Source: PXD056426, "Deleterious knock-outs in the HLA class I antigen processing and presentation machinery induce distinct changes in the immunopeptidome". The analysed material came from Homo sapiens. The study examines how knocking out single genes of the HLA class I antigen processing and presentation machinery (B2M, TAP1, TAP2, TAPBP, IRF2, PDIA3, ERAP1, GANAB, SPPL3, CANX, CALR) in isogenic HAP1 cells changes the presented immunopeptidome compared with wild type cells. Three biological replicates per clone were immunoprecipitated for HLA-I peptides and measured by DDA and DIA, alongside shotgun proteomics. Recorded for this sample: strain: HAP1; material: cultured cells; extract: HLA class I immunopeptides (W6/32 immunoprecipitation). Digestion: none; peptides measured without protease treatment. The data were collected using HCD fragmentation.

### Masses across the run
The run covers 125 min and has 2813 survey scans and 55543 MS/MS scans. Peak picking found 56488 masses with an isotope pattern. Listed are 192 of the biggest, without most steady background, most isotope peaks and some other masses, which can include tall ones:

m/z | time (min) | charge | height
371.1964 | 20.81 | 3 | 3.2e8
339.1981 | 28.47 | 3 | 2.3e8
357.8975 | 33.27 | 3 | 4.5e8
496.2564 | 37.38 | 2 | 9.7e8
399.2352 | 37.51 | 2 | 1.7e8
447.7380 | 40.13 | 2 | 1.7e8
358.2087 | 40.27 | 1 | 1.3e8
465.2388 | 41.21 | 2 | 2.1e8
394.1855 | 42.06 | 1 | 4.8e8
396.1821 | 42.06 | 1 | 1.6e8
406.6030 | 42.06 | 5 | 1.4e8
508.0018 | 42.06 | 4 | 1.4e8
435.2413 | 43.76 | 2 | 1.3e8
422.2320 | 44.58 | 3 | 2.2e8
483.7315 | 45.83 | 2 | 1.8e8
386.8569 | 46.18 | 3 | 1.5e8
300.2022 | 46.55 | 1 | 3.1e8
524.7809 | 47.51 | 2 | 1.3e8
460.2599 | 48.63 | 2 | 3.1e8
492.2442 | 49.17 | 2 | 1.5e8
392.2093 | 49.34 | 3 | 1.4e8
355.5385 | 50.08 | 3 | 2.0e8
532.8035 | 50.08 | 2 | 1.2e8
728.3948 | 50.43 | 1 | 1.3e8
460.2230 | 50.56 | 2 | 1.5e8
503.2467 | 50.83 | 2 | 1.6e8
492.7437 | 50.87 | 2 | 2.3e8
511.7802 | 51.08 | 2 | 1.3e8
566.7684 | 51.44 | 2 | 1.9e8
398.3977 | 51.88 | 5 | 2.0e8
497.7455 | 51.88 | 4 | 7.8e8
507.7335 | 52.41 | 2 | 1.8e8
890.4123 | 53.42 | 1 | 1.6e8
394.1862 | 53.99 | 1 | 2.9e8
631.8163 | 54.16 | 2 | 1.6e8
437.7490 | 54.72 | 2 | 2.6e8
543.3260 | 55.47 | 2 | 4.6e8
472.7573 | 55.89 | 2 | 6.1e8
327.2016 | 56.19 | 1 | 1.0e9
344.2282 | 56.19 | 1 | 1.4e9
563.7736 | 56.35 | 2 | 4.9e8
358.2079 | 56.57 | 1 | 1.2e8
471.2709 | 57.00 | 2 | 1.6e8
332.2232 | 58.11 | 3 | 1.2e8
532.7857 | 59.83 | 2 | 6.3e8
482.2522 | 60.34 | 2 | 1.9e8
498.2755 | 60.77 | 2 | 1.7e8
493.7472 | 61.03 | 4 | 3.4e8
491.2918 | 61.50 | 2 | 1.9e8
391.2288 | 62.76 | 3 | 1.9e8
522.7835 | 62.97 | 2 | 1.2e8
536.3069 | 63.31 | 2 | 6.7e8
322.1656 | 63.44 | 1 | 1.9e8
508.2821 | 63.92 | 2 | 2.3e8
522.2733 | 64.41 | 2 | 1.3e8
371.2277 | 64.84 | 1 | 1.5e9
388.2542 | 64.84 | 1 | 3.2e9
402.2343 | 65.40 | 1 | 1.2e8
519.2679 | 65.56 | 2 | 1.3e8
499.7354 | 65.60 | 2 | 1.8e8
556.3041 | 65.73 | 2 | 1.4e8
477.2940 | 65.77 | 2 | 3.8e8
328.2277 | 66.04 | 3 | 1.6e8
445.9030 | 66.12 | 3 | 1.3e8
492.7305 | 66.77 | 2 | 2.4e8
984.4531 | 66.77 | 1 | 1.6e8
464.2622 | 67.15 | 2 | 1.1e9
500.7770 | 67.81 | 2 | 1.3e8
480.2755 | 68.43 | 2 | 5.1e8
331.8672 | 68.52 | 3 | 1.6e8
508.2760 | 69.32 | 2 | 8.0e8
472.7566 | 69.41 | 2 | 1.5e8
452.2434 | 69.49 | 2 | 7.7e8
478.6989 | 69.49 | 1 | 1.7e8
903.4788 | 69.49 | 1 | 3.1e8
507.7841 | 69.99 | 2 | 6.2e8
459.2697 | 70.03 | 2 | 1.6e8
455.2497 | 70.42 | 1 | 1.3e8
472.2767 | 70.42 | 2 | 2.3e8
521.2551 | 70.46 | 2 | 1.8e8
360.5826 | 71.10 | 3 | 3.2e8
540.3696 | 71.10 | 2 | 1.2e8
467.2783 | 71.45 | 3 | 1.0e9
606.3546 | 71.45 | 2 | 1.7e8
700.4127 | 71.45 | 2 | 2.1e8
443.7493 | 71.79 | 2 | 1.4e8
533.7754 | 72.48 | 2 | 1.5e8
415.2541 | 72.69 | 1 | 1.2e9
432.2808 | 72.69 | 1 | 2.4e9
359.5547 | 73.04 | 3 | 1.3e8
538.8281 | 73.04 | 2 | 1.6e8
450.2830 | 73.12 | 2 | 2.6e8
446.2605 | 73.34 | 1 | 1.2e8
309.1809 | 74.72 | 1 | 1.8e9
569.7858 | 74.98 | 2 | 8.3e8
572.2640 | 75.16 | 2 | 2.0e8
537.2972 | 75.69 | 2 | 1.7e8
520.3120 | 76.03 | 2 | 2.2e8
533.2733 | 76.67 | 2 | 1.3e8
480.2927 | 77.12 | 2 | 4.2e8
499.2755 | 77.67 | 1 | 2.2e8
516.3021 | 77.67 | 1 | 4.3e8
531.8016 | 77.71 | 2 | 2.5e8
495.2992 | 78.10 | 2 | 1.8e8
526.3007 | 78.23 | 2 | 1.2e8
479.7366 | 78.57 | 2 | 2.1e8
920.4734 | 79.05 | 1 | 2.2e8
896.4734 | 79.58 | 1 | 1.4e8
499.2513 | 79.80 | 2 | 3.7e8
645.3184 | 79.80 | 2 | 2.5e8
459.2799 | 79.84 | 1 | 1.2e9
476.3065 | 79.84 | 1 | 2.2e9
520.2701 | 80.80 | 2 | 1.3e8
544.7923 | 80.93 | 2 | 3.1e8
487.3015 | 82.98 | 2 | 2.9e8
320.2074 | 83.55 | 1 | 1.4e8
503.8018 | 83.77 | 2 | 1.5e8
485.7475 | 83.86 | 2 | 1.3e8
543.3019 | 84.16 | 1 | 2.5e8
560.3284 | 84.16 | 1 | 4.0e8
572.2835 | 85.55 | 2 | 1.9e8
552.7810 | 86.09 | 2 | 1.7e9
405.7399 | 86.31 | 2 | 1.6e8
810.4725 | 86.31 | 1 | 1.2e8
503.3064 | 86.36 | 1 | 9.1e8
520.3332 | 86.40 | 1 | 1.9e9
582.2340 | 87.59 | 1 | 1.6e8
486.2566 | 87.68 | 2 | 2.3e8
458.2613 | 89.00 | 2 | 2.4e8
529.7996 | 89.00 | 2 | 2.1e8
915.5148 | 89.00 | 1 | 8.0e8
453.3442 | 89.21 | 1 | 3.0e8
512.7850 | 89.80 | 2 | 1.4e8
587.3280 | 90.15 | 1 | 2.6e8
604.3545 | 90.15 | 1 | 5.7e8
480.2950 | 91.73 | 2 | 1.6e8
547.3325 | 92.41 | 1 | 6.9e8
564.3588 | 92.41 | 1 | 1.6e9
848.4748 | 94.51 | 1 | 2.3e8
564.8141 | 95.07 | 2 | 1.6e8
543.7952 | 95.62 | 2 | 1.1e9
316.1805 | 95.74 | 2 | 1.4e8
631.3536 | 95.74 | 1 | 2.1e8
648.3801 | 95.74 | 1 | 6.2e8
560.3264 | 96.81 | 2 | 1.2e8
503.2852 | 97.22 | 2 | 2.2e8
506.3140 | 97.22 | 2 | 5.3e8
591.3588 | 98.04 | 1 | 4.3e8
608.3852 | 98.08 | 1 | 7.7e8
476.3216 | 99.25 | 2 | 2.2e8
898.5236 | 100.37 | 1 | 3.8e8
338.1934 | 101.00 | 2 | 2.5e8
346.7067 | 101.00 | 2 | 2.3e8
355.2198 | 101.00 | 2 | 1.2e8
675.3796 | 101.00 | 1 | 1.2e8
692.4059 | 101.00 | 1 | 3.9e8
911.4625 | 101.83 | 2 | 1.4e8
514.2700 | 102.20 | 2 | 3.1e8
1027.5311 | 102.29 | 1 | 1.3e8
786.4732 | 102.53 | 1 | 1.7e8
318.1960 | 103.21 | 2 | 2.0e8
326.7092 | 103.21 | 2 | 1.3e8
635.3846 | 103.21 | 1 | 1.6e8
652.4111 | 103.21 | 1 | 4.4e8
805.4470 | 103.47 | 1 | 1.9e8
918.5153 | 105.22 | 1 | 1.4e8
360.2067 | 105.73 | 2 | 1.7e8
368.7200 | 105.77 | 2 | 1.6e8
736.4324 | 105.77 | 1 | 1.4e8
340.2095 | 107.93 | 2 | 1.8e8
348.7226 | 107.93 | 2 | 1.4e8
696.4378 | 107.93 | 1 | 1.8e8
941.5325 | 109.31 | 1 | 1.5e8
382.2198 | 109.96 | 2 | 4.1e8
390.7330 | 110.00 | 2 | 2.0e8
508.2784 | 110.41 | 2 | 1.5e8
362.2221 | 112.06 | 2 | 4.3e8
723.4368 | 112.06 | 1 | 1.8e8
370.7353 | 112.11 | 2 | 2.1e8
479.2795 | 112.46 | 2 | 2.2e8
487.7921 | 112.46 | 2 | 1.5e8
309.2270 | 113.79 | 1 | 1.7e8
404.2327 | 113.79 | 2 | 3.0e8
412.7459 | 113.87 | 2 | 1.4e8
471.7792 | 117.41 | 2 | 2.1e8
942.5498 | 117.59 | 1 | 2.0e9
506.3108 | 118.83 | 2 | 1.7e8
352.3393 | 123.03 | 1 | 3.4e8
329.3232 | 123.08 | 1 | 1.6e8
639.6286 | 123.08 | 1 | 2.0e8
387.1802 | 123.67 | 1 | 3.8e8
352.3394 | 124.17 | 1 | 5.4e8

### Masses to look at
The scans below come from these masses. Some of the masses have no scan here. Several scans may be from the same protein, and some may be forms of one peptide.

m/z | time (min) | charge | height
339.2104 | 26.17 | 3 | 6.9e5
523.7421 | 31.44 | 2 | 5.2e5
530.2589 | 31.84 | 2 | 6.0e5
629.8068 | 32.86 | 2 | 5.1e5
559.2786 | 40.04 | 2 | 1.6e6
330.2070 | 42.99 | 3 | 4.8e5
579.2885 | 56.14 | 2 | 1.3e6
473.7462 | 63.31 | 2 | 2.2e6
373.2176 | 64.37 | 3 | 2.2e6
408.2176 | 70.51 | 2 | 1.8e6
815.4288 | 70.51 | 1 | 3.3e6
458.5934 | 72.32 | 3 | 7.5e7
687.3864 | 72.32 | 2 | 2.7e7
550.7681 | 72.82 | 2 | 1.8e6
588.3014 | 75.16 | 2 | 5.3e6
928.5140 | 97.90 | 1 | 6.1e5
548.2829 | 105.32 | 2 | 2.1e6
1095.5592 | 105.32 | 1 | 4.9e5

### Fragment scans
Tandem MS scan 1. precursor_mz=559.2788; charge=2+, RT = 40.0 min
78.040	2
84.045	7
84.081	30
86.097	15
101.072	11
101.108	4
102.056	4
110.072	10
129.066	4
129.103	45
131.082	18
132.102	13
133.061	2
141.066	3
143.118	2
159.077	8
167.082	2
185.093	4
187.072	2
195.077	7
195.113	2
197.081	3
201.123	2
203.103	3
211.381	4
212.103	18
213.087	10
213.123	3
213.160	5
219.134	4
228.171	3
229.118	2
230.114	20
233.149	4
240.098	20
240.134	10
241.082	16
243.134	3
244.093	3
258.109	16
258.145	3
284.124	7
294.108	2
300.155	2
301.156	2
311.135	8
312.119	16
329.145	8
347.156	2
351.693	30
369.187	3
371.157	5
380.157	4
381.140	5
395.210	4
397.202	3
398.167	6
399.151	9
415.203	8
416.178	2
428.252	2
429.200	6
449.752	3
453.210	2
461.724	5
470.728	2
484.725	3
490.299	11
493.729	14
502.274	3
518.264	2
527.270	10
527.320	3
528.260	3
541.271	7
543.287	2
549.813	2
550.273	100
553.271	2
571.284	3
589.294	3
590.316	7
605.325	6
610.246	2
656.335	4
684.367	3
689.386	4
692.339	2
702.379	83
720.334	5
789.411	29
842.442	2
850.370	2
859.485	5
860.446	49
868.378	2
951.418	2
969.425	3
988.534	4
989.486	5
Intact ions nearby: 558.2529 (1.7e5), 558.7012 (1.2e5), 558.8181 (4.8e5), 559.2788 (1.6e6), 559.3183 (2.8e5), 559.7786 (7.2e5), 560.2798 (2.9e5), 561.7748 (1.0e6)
Interpretation: QEASPDRTTL
Reliability: near certain
Protein: Rho guanine nucleotide exchange factor 10 (ARHGEF10, O15013)
Interpreted peaks:
550.273: p-H2O^2
702.379: y6
860.446: y8
351.693: y6^2
789.411: y7
240.098: b2-H2O
230.114: a2
131.082: internal AS-CO
312.119: b3-NH3
241.082: b2-NH3
258.109: b2
86.097: imm(L/I)
493.729: b9^2
132.102: y1
490.299: y4
101.072: a1
213.087: internal PD
399.151: b4-NH3
159.077: internal AS
329.145: b3
311.135: b3-H2O
84.045: imm(E-H2O)
605.325: y5
398.167: b4-H2O
989.486: y9
371.157: internal ASPD
233.149: y2
102.056: imm(E)
395.210: y7^2
185.093: internal SP
203.103: internal TT
484.725: b9-H2O^2
571.284: internal PDRTT
969.425: b9-NH3
141.066: internal AS-H2O
684.367: y6-H2O
369.187: internal PDR
610.246: b6-H2O
868.378: b8-NH3
167.082: internal SP-H2O
416.178: b4
842.442: y8-H2O

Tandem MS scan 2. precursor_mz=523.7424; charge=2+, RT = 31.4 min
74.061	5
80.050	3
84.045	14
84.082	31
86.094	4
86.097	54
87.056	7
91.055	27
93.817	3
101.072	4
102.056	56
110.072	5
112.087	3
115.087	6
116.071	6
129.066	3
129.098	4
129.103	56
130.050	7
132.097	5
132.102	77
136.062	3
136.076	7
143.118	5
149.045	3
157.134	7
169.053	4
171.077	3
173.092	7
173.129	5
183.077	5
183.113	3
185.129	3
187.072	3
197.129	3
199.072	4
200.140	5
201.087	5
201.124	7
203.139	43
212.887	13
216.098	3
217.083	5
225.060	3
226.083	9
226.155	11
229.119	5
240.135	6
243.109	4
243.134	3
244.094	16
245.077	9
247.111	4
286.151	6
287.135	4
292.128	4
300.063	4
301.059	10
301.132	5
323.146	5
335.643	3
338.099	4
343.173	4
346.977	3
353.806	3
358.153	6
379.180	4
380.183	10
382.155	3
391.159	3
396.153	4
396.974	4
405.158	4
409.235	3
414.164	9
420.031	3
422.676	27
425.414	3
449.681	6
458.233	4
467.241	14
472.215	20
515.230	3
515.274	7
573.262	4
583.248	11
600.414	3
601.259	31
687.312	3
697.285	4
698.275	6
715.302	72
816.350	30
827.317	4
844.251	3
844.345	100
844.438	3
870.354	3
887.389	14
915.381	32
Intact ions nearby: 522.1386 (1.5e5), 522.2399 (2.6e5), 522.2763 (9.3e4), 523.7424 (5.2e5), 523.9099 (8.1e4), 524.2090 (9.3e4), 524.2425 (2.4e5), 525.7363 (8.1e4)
Interpretation: REGEENEAL
Reliability: near certain
Protein: Ubiquitin carboxyl-terminal hydrolase 48 (USP48, Q86UV5)
Interpreted peaks:
844.345: b7
132.102: y1
715.302: b6
102.056: imm(E)
86.097: imm(L/I)
203.139: y2
915.381: b8
601.259: b5
816.350: a7
422.676: b7^2
472.215: b4
244.094: internal EN
84.045: imm(E-H2O)
887.389: a8
583.248: b5-H2O
226.083: internal EN-H2O
414.164: b7-NH3^2
173.092: internal EA-CO
87.056: imm(N)
698.275: b6-NH3
449.681: b8-NH3^2
286.151: b2
358.153: b6^2
201.087: internal EA
183.077: internal EA-H2O
301.132: b5^2
827.317: b7-NH3
573.262: a5
697.285: b6-H2O
343.173: b3
292.128: b5-H2O^2
216.098: internal EN-CO
187.072: internal EG
515.230: p-NH3^2
112.087: imm(R-NH3)
185.129: y2-H2O

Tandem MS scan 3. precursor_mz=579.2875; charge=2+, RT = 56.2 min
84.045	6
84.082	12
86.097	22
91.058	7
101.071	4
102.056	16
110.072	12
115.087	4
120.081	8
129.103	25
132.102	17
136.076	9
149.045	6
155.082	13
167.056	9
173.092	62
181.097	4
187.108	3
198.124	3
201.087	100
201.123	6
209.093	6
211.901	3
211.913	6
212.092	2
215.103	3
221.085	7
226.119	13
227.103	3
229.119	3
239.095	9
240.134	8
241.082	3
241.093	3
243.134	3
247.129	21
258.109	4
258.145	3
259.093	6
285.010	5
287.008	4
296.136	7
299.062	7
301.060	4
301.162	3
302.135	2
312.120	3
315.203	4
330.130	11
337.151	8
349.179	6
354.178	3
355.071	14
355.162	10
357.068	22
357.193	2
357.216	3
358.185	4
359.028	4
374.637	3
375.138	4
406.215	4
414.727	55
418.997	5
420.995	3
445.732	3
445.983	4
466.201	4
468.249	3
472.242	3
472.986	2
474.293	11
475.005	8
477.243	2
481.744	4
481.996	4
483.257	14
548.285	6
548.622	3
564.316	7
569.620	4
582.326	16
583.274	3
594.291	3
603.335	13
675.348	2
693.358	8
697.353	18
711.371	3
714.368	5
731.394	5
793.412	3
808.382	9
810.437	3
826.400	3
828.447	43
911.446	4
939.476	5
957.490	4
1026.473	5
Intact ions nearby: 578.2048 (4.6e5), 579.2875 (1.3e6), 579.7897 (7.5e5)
Interpretation: AEEPQEKVDL
Reliability: near certain
Protein: Nuclear autoantigenic sperm protein (NASP, P49321)
Interpreted peaks:
201.087: b2
173.092: a2
414.727: y7^2
828.447: y7
86.097: imm(L/I)
247.129: y2
697.353: internal PQEKVD
132.102: y1
102.056: imm(E)
582.326: internal PQEKV
483.257: internal PQEK
226.119: internal PQ
603.335: y5
84.082: imm(K-NH3)
474.293: y4
330.130: b3
355.162: internal EPQ
240.134: internal EK-H2O
337.151: internal EPQ-H2O
84.045: imm(E-H2O)
259.093: internal EE
209.093: internal EP-H2O
1026.473: b9
714.368: y6-NH3
939.476: y8-H2O
731.394: y6
101.071: imm(Q)
911.446: b8
957.490: y8
258.109: internal QE
406.215: y7-NH3^2
258.145: internal EK
227.103: internal EP
810.437: y7-H2O
187.108: internal VD-CO
229.119: y2-H2O
241.082: internal EE-H2O
198.124: internal PQ-CO
472.242: internal EKVD
215.103: internal VD
357.216: internal EKV
312.120: b3-H2O
302.135: a3
357.193: y6-H2O^2

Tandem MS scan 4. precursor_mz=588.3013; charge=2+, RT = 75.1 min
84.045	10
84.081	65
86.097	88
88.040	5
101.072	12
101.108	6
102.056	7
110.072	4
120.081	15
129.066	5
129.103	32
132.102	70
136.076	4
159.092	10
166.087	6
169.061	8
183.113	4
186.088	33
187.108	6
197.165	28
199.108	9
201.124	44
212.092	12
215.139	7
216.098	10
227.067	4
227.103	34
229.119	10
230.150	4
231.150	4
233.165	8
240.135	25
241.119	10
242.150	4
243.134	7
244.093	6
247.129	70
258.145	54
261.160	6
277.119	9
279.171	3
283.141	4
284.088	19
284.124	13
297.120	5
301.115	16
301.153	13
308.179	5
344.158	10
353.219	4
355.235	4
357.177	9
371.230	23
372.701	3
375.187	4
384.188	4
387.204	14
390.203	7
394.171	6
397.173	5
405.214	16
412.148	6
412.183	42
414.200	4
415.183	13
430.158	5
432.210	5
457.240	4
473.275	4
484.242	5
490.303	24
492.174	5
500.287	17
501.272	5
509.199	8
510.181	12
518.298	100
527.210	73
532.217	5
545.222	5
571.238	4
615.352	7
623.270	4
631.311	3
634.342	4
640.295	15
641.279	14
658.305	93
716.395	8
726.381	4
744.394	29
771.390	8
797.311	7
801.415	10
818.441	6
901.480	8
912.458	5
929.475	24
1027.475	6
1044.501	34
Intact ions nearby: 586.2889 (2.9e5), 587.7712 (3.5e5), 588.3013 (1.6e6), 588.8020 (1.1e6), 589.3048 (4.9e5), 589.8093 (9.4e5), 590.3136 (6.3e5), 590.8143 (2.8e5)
Interpretation: KEFLPEGQDI
Reliability: near certain
Protein: Eukaryotic translation initiation factor 4 gamma 1 (EIF4G1, Q04637)
Interpreted peaks:
518.298: b4
658.305: y6
86.097: imm(L/I)
527.210: internal PEGQD
247.129: y2
132.102: y1
84.081: imm(K-NH3)
258.145: b2
412.183: internal PEGQ
1044.501: b9
227.103: internal PE
186.088: internal GQ
744.394: b6
240.135: b2-H2O
929.475: b8
490.303: a4
500.287: b4-H2O
405.214: b3
301.115: internal GQD
120.081: imm(F)
640.295: y6-H2O
387.204: b3-H2O
641.279: y6-NH3
284.124: internal PEG
415.183: y4-NH3
101.072: imm(Q)
229.119: y2-H2O
84.045: imm(E-H2O)
801.415: b7
216.098: internal QD-CO
241.119: b2-NH3
277.119: internal EF
199.108: internal PE-CO
357.177: y3-H2O
233.165: internal FL-CO
771.390: y7
716.395: a6
901.480: a8
390.203: internal EFL
615.352: b5
102.056: imm(E)
244.093: internal QD
261.160: internal FL
1027.475: b9-NH3
101.108: a1
430.158: internal EGQD
88.040: imm(D)
501.272: b4-NH3
432.210: y4
308.179: b5^2
230.150: a2
726.381: b6-H2O
375.187: y3
414.200: y4-H2O
372.701: b6^2

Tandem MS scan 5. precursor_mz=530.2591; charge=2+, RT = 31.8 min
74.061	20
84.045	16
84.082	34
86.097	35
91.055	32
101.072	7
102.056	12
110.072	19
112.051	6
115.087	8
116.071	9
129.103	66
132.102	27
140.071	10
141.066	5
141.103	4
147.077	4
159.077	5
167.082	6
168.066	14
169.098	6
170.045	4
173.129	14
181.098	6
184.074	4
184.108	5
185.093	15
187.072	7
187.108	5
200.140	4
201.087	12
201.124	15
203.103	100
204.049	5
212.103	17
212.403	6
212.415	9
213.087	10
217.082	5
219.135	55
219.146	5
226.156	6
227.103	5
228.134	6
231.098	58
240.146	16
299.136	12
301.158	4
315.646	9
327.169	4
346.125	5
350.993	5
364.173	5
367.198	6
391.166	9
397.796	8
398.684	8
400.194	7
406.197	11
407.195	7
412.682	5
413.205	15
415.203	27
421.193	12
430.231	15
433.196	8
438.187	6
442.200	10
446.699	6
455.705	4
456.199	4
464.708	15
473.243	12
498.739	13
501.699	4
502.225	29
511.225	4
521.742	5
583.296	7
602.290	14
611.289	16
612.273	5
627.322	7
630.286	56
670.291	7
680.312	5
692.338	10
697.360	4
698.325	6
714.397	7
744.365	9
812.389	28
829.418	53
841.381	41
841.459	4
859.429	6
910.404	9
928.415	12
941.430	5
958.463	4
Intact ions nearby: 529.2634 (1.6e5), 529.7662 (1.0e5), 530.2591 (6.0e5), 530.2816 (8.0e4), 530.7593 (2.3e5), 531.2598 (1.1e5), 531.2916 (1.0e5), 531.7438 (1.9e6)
Interpretation: TEDRQPNSL
Reliability: near certain
Protein: Rho guanine nucleotide exchange factor 10 (ARHGEF10, O15013)
Interpreted peaks:
203.103: a2
231.098: b2
630.286: b5
219.135: y2
829.418: y7
841.381: b7
86.097: imm(L/I)
502.225: b4
812.389: y7-NH3
132.102: y1
74.061: a1
212.103: internal PN
84.045: imm(E-H2O)
430.231: y4
413.205: y4-NH3
201.124: y2-H2O
464.708: b8^2
602.290: a5
102.056: imm(E)
928.415: b8
421.193: b7^2
299.136: internal PNS
213.087: b2-H2O
910.404: b8-H2O
315.646: b5^2
101.072: imm(Q)
400.194: internal DRQ
714.397: y6
941.430: y8-NH3
364.173: b6^2
412.682: b7-NH3^2
184.108: internal PN-CO
346.125: b3
612.273: b5-H2O
521.742: p-NH3^2
958.463: y8
697.360: y6-NH3
455.705: b8-H2O^2
456.199: b8-NH3^2

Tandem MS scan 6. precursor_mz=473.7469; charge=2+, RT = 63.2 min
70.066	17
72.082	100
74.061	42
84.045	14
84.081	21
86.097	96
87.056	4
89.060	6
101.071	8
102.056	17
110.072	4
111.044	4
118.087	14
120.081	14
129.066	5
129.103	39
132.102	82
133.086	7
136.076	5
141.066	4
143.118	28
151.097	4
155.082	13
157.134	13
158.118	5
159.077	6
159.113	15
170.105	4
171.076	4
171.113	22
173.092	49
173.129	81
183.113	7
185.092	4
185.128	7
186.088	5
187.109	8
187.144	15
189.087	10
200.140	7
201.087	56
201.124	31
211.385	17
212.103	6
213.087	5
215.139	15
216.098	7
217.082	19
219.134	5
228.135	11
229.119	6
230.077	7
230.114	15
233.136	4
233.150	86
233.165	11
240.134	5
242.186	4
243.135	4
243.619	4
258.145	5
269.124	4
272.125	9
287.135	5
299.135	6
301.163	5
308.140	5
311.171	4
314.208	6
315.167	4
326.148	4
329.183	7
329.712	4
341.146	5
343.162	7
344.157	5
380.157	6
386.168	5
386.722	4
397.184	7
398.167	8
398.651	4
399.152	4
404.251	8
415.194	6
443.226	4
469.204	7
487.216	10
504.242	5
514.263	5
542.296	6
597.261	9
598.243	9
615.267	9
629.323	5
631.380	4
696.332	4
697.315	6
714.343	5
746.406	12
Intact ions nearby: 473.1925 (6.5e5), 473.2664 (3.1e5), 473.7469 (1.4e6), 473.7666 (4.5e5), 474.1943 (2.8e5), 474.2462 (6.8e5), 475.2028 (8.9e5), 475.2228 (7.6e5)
Interpretation: AEANTQVTL
Reliability: near certain
Protein: OTU domain-containing protein 3 (OTUD3, Q5T2D3)
Interpreted peaks:
72.082: imm(V)
86.097: imm(L/I)
233.150: y2
132.102: y1
173.129: internal VT-CO
201.087: b2
173.092: a2
74.061: imm(T)
201.124: internal VT
102.056: imm(E)
230.114: internal TQ
215.139: y2-H2O
84.045: imm(E-H2O)
746.406: y7
228.135: internal QV
487.216: b5
272.125: b3
597.261: b6-H2O
598.243: b6-NH3
101.071: imm(Q)
469.204: b5-H2O
216.098: internal NT
200.140: internal QV-CO
329.183: internal TQV
183.113: internal VT-H2O
697.315: b7-NH3
212.103: internal TQ-H2O
314.208: y3-H2O
415.194: internal ANTQ
287.135: internal ANT
386.168: b4
344.157: internal NTQ
186.088: internal AN
714.343: b7
87.056: imm(N)
326.148: internal NTQ-H2O
443.226: internal NTQV
269.124: internal ANT-H2O
311.171: internal TQV-H2O
696.332: b7-H2O

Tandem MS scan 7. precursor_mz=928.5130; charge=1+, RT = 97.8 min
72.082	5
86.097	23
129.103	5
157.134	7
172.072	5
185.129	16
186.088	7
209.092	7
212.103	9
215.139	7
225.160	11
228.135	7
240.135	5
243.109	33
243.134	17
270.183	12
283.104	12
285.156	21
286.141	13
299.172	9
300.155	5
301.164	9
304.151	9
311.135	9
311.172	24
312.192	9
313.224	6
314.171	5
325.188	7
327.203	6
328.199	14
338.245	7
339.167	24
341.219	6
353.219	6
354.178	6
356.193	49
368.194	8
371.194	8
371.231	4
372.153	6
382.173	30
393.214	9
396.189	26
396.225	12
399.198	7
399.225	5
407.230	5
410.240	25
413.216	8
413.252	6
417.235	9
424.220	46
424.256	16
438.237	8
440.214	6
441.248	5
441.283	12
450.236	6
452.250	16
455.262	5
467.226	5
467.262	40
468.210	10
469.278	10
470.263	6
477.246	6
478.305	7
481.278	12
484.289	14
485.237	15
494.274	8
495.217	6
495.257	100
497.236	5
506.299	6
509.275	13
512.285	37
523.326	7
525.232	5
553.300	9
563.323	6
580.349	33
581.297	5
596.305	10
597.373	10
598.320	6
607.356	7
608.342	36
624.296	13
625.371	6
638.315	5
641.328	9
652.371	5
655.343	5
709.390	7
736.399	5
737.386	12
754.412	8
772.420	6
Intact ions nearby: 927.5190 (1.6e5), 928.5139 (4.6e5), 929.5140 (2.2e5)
Interpretation: GVLGNALEGV
Reliability: near certain
Protein: Nuclear autoantigenic sperm protein (NASP, P49321)
Interpreted peaks:
495.257: b6-NH3
356.193: internal LGNA
424.220: b5-NH3
512.285: b6
608.342: b7-NH3
243.109: internal GNA
86.097: imm(L/I)
285.156: internal LGN
484.289: a6
286.141: y3-H2O
737.386: b8-NH3
270.183: b3
597.373: a7
299.172: internal NAL
417.235: y4
641.328: y7-H2O
304.151: y3
371.194: internal ALEG
754.412: b8
494.274: b6-H2O
607.356: b7-H2O
327.203: b4
470.263: y5-H2O
625.371: b7
413.252: a5
772.420: y8
314.171: internal ALE
399.225: y4-H2O
72.082: imm(V)
300.155: internal LEG
129.103: a2
441.248: b5
736.399: b8-H2O

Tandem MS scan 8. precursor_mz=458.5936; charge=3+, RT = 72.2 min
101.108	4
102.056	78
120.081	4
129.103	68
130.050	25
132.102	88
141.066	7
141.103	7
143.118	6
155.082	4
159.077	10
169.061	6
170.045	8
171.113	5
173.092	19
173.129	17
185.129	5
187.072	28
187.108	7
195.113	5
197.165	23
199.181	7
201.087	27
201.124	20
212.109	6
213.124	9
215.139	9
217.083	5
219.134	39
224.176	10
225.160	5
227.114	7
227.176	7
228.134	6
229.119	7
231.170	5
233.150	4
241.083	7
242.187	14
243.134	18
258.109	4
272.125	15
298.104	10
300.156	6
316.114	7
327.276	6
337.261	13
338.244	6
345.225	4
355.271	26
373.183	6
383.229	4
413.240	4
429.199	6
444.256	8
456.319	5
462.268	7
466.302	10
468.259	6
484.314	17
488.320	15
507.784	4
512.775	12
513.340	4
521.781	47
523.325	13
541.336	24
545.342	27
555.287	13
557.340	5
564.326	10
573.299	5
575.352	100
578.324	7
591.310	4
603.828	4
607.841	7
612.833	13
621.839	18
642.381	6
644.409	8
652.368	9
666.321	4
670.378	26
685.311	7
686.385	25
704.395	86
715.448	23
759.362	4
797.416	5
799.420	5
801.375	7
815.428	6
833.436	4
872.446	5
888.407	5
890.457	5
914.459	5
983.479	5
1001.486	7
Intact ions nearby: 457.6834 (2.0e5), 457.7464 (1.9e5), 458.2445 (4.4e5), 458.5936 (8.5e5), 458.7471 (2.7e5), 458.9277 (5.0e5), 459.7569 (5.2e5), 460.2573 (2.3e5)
Interpretation: KLLEGEESRISL
Reliability: near certain
Protein: Vimentin (VIM, P08670)
Interpreted peaks:
575.352: y5
132.102: y1
704.395: y6
102.056: imm(E)
521.781: b9^2
219.134: y2
187.072: internal EG
355.271: b3
670.378: b6
686.385: y6-H2O
541.336: b5
201.124: y2-H2O
243.134: internal LE
621.839: b11^2
484.314: b4
488.320: y4
242.187: b2
337.261: b3-H2O
523.325: b5-H2O
612.833: b11-H2O^2
512.775: b9-H2O^2
224.176: b2-H2O
466.302: b4-H2O
298.104: internal EGE-H2O
159.077: internal EG-CO
215.139: internal LE-CO
652.368: b6-H2O
444.256: internal SRIS
316.114: internal EGE
199.181: internal LL-CO
1001.486: y9-H2O
578.324: b10^2
227.176: internal LL
300.156: internal LEG
815.428: y7-H2O
429.199: internal LEGE
642.381: a6
327.276: a3
338.244: b3-NH3
373.183: internal ESR
169.061: internal EG-H2O
217.083: internal ES
225.160: b2-NH3
890.457: y8
872.446: y8-H2O
456.319: a4
557.340: y5-H2O
799.420: b7
101.108: a1
833.436: y7
413.240: internal LLEG
513.340: a5

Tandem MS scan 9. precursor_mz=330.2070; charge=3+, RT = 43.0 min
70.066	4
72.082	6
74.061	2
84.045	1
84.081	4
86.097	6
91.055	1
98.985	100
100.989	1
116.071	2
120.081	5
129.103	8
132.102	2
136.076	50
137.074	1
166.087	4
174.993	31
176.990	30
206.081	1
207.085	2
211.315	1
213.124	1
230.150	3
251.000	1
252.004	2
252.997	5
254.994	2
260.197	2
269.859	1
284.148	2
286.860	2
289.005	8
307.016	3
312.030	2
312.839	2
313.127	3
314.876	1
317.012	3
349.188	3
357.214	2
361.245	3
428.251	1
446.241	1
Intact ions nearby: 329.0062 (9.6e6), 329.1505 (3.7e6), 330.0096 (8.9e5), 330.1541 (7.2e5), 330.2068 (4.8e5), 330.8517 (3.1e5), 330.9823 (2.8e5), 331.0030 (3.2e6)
Interpretation: KTPTSLTKL
Reliability: likely
Alternative assignments: KEVATVTKL [long shot]
Interpreted peaks under the best match:
86.097: imm(L/I)
70.066: imm(P)
84.081: imm(K-NH3)
230.150: b2
361.245: y3
74.061: imm(T)
260.197: y2
132.102: y1
213.124: b2-NH3
428.251: b4

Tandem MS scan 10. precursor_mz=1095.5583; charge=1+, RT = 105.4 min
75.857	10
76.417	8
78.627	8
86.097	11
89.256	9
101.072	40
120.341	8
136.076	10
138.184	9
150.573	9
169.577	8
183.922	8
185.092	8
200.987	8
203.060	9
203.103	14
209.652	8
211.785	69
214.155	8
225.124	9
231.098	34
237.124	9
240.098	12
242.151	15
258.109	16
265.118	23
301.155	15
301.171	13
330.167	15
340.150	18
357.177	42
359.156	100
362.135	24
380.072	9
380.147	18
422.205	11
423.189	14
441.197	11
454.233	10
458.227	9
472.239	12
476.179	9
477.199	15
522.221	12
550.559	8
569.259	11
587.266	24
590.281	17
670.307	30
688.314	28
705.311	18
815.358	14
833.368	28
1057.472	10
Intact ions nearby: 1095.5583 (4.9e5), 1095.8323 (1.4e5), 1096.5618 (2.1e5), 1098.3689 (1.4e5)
Interpretation: TEQLDTYIL
Reliability: near certain
Protein: Kelch-like protein 22 (KLHL22, Q53GT1)
Interpreted peaks:
359.156: b3
357.177: internal QLD
101.072: imm(Q)
231.098: b2
670.307: b6-H2O
833.368: b7-H2O
688.314: b6
362.135: internal DTY-H2O
587.266: b5
380.147: internal DTY
330.167: internal LDT
203.103: a2
472.239: b4
86.097: imm(L/I)
569.259: b5-H2O
136.076: imm(Y)
454.233: b4-H2O
458.227: internal QLDT

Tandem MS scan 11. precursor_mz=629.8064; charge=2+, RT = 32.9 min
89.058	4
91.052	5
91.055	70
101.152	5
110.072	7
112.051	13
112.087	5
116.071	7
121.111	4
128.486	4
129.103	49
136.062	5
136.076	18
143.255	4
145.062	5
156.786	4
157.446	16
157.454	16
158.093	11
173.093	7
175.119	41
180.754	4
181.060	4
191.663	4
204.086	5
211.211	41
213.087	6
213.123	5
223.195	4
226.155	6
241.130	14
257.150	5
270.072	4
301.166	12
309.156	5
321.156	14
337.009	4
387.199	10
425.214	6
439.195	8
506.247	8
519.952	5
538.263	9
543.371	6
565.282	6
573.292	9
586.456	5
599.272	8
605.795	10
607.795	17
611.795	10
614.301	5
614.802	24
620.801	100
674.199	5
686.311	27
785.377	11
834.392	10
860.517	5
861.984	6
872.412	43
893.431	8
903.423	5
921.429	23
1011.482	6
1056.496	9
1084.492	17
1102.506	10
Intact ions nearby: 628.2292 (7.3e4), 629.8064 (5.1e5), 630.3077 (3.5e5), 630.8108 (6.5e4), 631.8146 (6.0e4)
Interpretation: [+42.0106]-STRSVSSSSYR
Reliability: near certain
Protein: Vimentin (VIM, P08670)
Interpreted peaks:
620.801: p-H2O^2
872.412: y8
175.119: y1
686.311: y6
921.429: b9
136.076: imm(Y)
1084.492: b10
321.156: y2-NH3
158.093: y1-NH3
785.377: y7
387.199: b3
834.392: b8
1056.496: a10
599.272: y5
893.431: a9
506.247: y9-NH3^2
213.087: b2-H2O
565.282: y10^2
1011.482: y9-NH3
425.214: y3
112.087: imm(R-NH3)
903.423: b9-H2O

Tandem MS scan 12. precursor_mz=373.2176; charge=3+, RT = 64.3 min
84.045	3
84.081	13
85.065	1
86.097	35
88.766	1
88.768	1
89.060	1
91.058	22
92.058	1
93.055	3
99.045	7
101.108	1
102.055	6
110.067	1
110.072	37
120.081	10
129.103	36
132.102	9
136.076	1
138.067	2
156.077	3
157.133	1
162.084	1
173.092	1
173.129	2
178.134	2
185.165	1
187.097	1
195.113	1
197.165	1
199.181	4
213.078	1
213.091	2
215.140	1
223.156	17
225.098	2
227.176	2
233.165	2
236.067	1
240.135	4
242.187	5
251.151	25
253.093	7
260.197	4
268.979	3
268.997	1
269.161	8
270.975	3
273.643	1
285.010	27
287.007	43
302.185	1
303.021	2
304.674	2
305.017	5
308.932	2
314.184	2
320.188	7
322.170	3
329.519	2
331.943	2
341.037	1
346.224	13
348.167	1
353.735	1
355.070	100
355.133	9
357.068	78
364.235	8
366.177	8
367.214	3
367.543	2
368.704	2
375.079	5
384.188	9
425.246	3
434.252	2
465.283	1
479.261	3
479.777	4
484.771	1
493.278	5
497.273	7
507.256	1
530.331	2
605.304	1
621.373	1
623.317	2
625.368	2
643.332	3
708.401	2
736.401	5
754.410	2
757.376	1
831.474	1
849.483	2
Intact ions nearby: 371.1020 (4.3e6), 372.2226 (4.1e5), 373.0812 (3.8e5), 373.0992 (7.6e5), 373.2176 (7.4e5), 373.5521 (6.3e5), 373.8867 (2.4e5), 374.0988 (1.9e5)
Interpretation: HLLEKIDHL
Reliability: near certain
Protein: Calcium uniporter regulatory subunit MCUb, mitochondrial (MCUB, Q9NWR8)
Interpreted peaks:
110.072: imm(H)
86.097: imm(L/I)
251.151: b2
223.156: a2
346.224: b3-H2O
84.081: imm(K-NH3)
384.188: y3
132.102: y1
269.161: y2
364.235: b3
366.177: y3-H2O
497.273: y4
102.055: imm(E)
736.401: y6-H2O
493.278: b4
240.135: y4-H2O^2
425.246: b7^2
84.045: imm(E-H2O)
367.214: p-H2O^3
479.261: y4-H2O
625.368: y5
849.483: b7
754.410: y6
367.543: p-NH3^3
434.252: y7^2
304.674: y5-NH3^2
368.704: y6-H2O^2
484.771: b8-H2O^2
621.373: b5
465.283: a4
302.185: b5-H2O^2
831.474: b7-H2O
101.108: imm(K)

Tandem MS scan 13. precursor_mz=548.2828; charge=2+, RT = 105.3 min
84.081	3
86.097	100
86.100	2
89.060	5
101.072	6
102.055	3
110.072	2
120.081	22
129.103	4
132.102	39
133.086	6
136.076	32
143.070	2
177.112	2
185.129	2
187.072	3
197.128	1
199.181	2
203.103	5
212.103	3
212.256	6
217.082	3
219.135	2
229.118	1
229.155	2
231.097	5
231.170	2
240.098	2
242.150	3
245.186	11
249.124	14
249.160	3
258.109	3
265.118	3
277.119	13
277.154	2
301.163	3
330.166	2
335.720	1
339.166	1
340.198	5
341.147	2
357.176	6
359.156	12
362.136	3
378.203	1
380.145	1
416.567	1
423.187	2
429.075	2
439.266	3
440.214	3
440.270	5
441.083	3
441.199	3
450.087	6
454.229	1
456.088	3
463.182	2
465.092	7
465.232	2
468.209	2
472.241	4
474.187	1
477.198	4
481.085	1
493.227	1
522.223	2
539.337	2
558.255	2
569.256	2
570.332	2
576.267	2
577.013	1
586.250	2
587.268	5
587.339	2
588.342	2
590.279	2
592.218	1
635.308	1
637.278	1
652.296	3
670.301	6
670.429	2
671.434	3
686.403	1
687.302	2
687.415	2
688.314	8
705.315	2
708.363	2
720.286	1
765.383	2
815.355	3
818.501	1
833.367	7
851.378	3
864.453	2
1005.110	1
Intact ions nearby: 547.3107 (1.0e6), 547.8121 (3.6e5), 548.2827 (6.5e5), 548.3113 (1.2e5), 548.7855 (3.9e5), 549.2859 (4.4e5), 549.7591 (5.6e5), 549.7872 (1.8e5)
Same neutral mass as scan 10, at another charge and at about the same time. Recurring here: scan 10's b2, b3, b4, b5 and b6.
Interpretation: TEQLDTYIL
Reliability: near certain
Protein: Kelch-like protein 22 (KLHL22, Q53GT1)
Interpreted peaks:
86.097: imm(L/I)
132.102: y1
136.076: imm(Y)
359.156: b3
245.186: y2
688.314: b6
833.367: b7-H2O
357.176: internal QLD
670.301: b6-H2O
101.072: imm(Q)
587.268: b5
231.097: b2
203.103: a2
472.241: b4
242.150: internal QL
217.082: internal DT
265.118: internal TY
362.136: internal DTY-H2O
249.160: internal YI-CO
258.109: internal EQ
102.055: imm(E)
851.378: b7
240.098: internal EQ-H2O
569.256: b5-H2O
330.166: internal LDT
277.154: internal YI
341.147: b3-H2O
454.229: b4-H2O
493.227: internal LDTY
229.118: internal LD
380.145: internal DTY
378.203: internal TYI

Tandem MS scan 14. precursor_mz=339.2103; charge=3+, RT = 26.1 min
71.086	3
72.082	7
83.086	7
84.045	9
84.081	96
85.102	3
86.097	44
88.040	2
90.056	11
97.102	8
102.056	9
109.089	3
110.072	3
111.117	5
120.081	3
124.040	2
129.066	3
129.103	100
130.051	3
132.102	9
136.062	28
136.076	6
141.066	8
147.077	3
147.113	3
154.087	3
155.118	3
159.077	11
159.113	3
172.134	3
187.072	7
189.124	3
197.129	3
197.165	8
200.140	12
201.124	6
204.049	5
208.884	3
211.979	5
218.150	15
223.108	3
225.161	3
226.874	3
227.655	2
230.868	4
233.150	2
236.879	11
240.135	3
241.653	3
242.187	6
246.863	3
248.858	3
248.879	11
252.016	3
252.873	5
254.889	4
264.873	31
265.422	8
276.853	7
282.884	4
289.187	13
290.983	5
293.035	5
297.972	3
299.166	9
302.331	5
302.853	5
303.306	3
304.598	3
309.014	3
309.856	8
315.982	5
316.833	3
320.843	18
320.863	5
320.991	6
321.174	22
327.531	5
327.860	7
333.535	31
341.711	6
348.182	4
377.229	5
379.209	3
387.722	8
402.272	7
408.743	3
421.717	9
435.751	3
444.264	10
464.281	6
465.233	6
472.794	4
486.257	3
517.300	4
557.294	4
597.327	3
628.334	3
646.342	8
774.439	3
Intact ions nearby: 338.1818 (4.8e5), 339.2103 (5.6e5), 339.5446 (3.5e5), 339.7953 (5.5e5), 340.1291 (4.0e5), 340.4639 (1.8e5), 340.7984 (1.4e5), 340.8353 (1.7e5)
Interpretation: KLKEDLAKA
Reliability: near certain
Protein: Calcium uniporter regulatory subunit MCUb, mitochondrial (MCUB, Q9NWR8)
Interpreted peaks:
84.081: imm(K-NH3)
86.097: imm(L/I)
333.535: p-NH3^3
218.150: y2
289.187: y3
200.140: y2-H2O
90.056: y1
444.264: y8^2
299.166: b5-NH3^2
84.045: imm(E-H2O)
102.056: imm(E)
387.722: y7^2
646.342: y6
402.272: y4
201.124: y2-NH3
242.187: b2
517.300: y5
486.257: internal LKED
597.327: b5-NH3
435.751: y8-NH3^2
379.209: y7-NH3^2
628.334: y6-H2O
241.653: b4-NH3^2
774.439: y7
225.161: b2-NH3
88.040: imm(D)

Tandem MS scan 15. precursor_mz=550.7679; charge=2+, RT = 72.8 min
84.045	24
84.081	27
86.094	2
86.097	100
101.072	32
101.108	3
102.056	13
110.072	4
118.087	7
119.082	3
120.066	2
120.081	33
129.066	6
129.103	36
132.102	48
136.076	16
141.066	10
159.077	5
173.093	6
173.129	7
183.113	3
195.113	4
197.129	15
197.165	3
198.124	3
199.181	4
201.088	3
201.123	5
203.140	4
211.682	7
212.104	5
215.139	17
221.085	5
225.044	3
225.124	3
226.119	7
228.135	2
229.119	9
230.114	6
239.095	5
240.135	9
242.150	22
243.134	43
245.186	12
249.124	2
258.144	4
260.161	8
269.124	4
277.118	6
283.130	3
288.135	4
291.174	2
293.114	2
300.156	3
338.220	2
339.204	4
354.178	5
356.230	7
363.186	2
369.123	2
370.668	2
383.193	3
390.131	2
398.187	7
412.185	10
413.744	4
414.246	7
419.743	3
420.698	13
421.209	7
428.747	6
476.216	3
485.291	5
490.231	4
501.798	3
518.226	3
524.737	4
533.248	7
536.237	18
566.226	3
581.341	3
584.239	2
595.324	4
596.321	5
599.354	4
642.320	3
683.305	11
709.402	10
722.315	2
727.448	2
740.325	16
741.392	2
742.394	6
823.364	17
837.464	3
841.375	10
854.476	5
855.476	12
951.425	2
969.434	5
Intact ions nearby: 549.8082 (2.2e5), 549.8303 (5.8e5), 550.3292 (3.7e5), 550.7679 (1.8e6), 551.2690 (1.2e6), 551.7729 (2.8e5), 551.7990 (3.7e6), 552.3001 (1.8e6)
Interpretation: KEYDFGTQL
Reliability: near certain
Protein: E3 ubiquitin-protein ligase RNF220 (RNF220, Q5VTB9)
Interpreted peaks:
86.097: imm(L/I)
132.102: y1
243.134: y2-NH3
120.081: imm(F)
101.072: imm(Q)
84.081: imm(K-NH3)
84.045: imm(E-H2O)
242.150: y2-H2O
536.237: b4
823.364: b7-H2O
136.076: imm(Y)
740.325: b6
102.056: imm(E)
683.305: b5
412.185: b7-H2O^2
841.375: b7
141.066: internal GT-H2O
240.135: b2-H2O
260.161: y2
421.209: b3
230.114: internal TQ
212.104: internal TQ-H2O
969.434: b8
159.077: internal GT
258.144: b2
518.226: b4-H2O
476.216: b8-H2O^2
101.108: a1
722.315: b6-H2O
951.425: b8-H2O
370.668: b6^2
293.114: internal EY

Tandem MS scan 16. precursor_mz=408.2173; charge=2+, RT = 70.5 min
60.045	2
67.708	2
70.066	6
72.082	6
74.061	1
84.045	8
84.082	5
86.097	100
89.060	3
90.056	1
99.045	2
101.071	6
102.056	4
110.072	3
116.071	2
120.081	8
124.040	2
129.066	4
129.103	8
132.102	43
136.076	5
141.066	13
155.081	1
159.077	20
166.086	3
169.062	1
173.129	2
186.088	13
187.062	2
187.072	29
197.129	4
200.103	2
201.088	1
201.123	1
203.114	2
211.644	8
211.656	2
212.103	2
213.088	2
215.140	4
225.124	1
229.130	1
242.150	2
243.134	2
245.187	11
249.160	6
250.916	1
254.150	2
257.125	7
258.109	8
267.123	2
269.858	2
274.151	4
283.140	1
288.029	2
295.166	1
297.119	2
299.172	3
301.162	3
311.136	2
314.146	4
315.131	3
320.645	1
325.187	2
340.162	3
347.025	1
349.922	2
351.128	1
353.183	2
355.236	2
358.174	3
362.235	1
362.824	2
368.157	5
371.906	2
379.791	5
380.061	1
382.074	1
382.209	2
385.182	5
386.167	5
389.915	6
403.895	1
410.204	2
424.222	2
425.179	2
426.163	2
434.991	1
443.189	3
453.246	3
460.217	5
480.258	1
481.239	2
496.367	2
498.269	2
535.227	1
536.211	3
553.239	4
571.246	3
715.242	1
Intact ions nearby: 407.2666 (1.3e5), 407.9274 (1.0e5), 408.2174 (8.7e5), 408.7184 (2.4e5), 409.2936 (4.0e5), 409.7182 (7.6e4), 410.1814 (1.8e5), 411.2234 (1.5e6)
Interpretation: GEAGAGQLL
Reliability: near certain
Protein: WD repeat domain phosphoinositide-interacting protein 2 (WIPI2, Q9Y4P8)
Interpreted peaks:
86.097: imm(L/I)
132.102: y1
187.072: b2
159.077: a2
186.088: internal GQ
245.187: y2
258.109: b3
84.045: imm(E-H2O)
257.125: internal AGQ
101.071: imm(Q)
386.167: b5
368.157: b5-H2O
553.239: b7-H2O
102.056: imm(E)
129.066: internal AG
314.146: internal GAGQ
315.131: b4
571.246: b7
358.174: a5
299.172: internal GQL
443.189: b6
242.150: internal QL
200.103: internal AGA
355.236: y3-H2O
297.119: b4-H2O
425.179: b6-H2O
201.088: internal EA
169.062: b2-H2O

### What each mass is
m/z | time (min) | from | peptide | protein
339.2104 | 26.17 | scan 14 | KLKEDLAKA | MCUB
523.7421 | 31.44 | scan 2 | REGEENEAL | USP48
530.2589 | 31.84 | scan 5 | TEDRQPNSL | ARHGEF10
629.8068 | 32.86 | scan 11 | [+42.0106]-STRSVSSSSYR | VIM
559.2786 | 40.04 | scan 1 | QEASPDRTTL | ARHGEF10
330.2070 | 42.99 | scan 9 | KTPTSLTKL (uncertain) | -
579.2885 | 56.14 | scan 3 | AEEPQEKVDL | NASP
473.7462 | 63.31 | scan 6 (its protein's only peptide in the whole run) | AEANTQVTL | OTUD3 (rests on one peptide)
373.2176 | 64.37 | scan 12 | HLLEKIDHL | MCUB
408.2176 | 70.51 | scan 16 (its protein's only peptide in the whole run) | GEAGAGQLL | WIPI2 (rests on one peptide)
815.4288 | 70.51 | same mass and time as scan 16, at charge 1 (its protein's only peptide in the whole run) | GEAGAGQLL | WIPI2 (rests on one peptide)
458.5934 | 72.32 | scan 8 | KLLEGEESRISL | VIM
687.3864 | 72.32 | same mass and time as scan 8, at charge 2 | KLLEGEESRISL | VIM
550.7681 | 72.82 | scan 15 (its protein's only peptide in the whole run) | KEYDFGTQL | RNF220 (rests on one peptide)
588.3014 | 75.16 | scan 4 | KEFLPEGQDI | EIF4G1
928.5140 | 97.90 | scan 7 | GVLGNALEGV | NASP
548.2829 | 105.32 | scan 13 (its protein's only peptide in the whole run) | TEQLDTYIL | KLHL22 (rests on one peptide)
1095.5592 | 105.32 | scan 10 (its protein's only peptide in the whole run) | TEQLDTYIL | KLHL22 (rests on one peptide)

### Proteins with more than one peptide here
- Scans 1 and 5: 2 peptides of Rho guanine nucleotide exchange factor 10 (ARHGEF10, O15013). These scans cover residues 191-199 and 547-556 of its 1369 residues.
- Scans 3 and 7: 2 peptides of Nuclear autoantigenic sperm protein (NASP, P49321). These scans cover residues 104-113 and 192-201 of its 788 residues.
- Scans 8 and 11: 2 peptides of Vimentin (VIM, P08670). These scans cover residues 2-12 and 402-413 of its 466 residues.
- Scans 12 and 14: 2 peptides of Calcium uniporter regulatory subunit MCUb, mitochondrial (MCUB, Q9NWR8). These scans cover residues 187-195 and 304-312 of its 336 residues.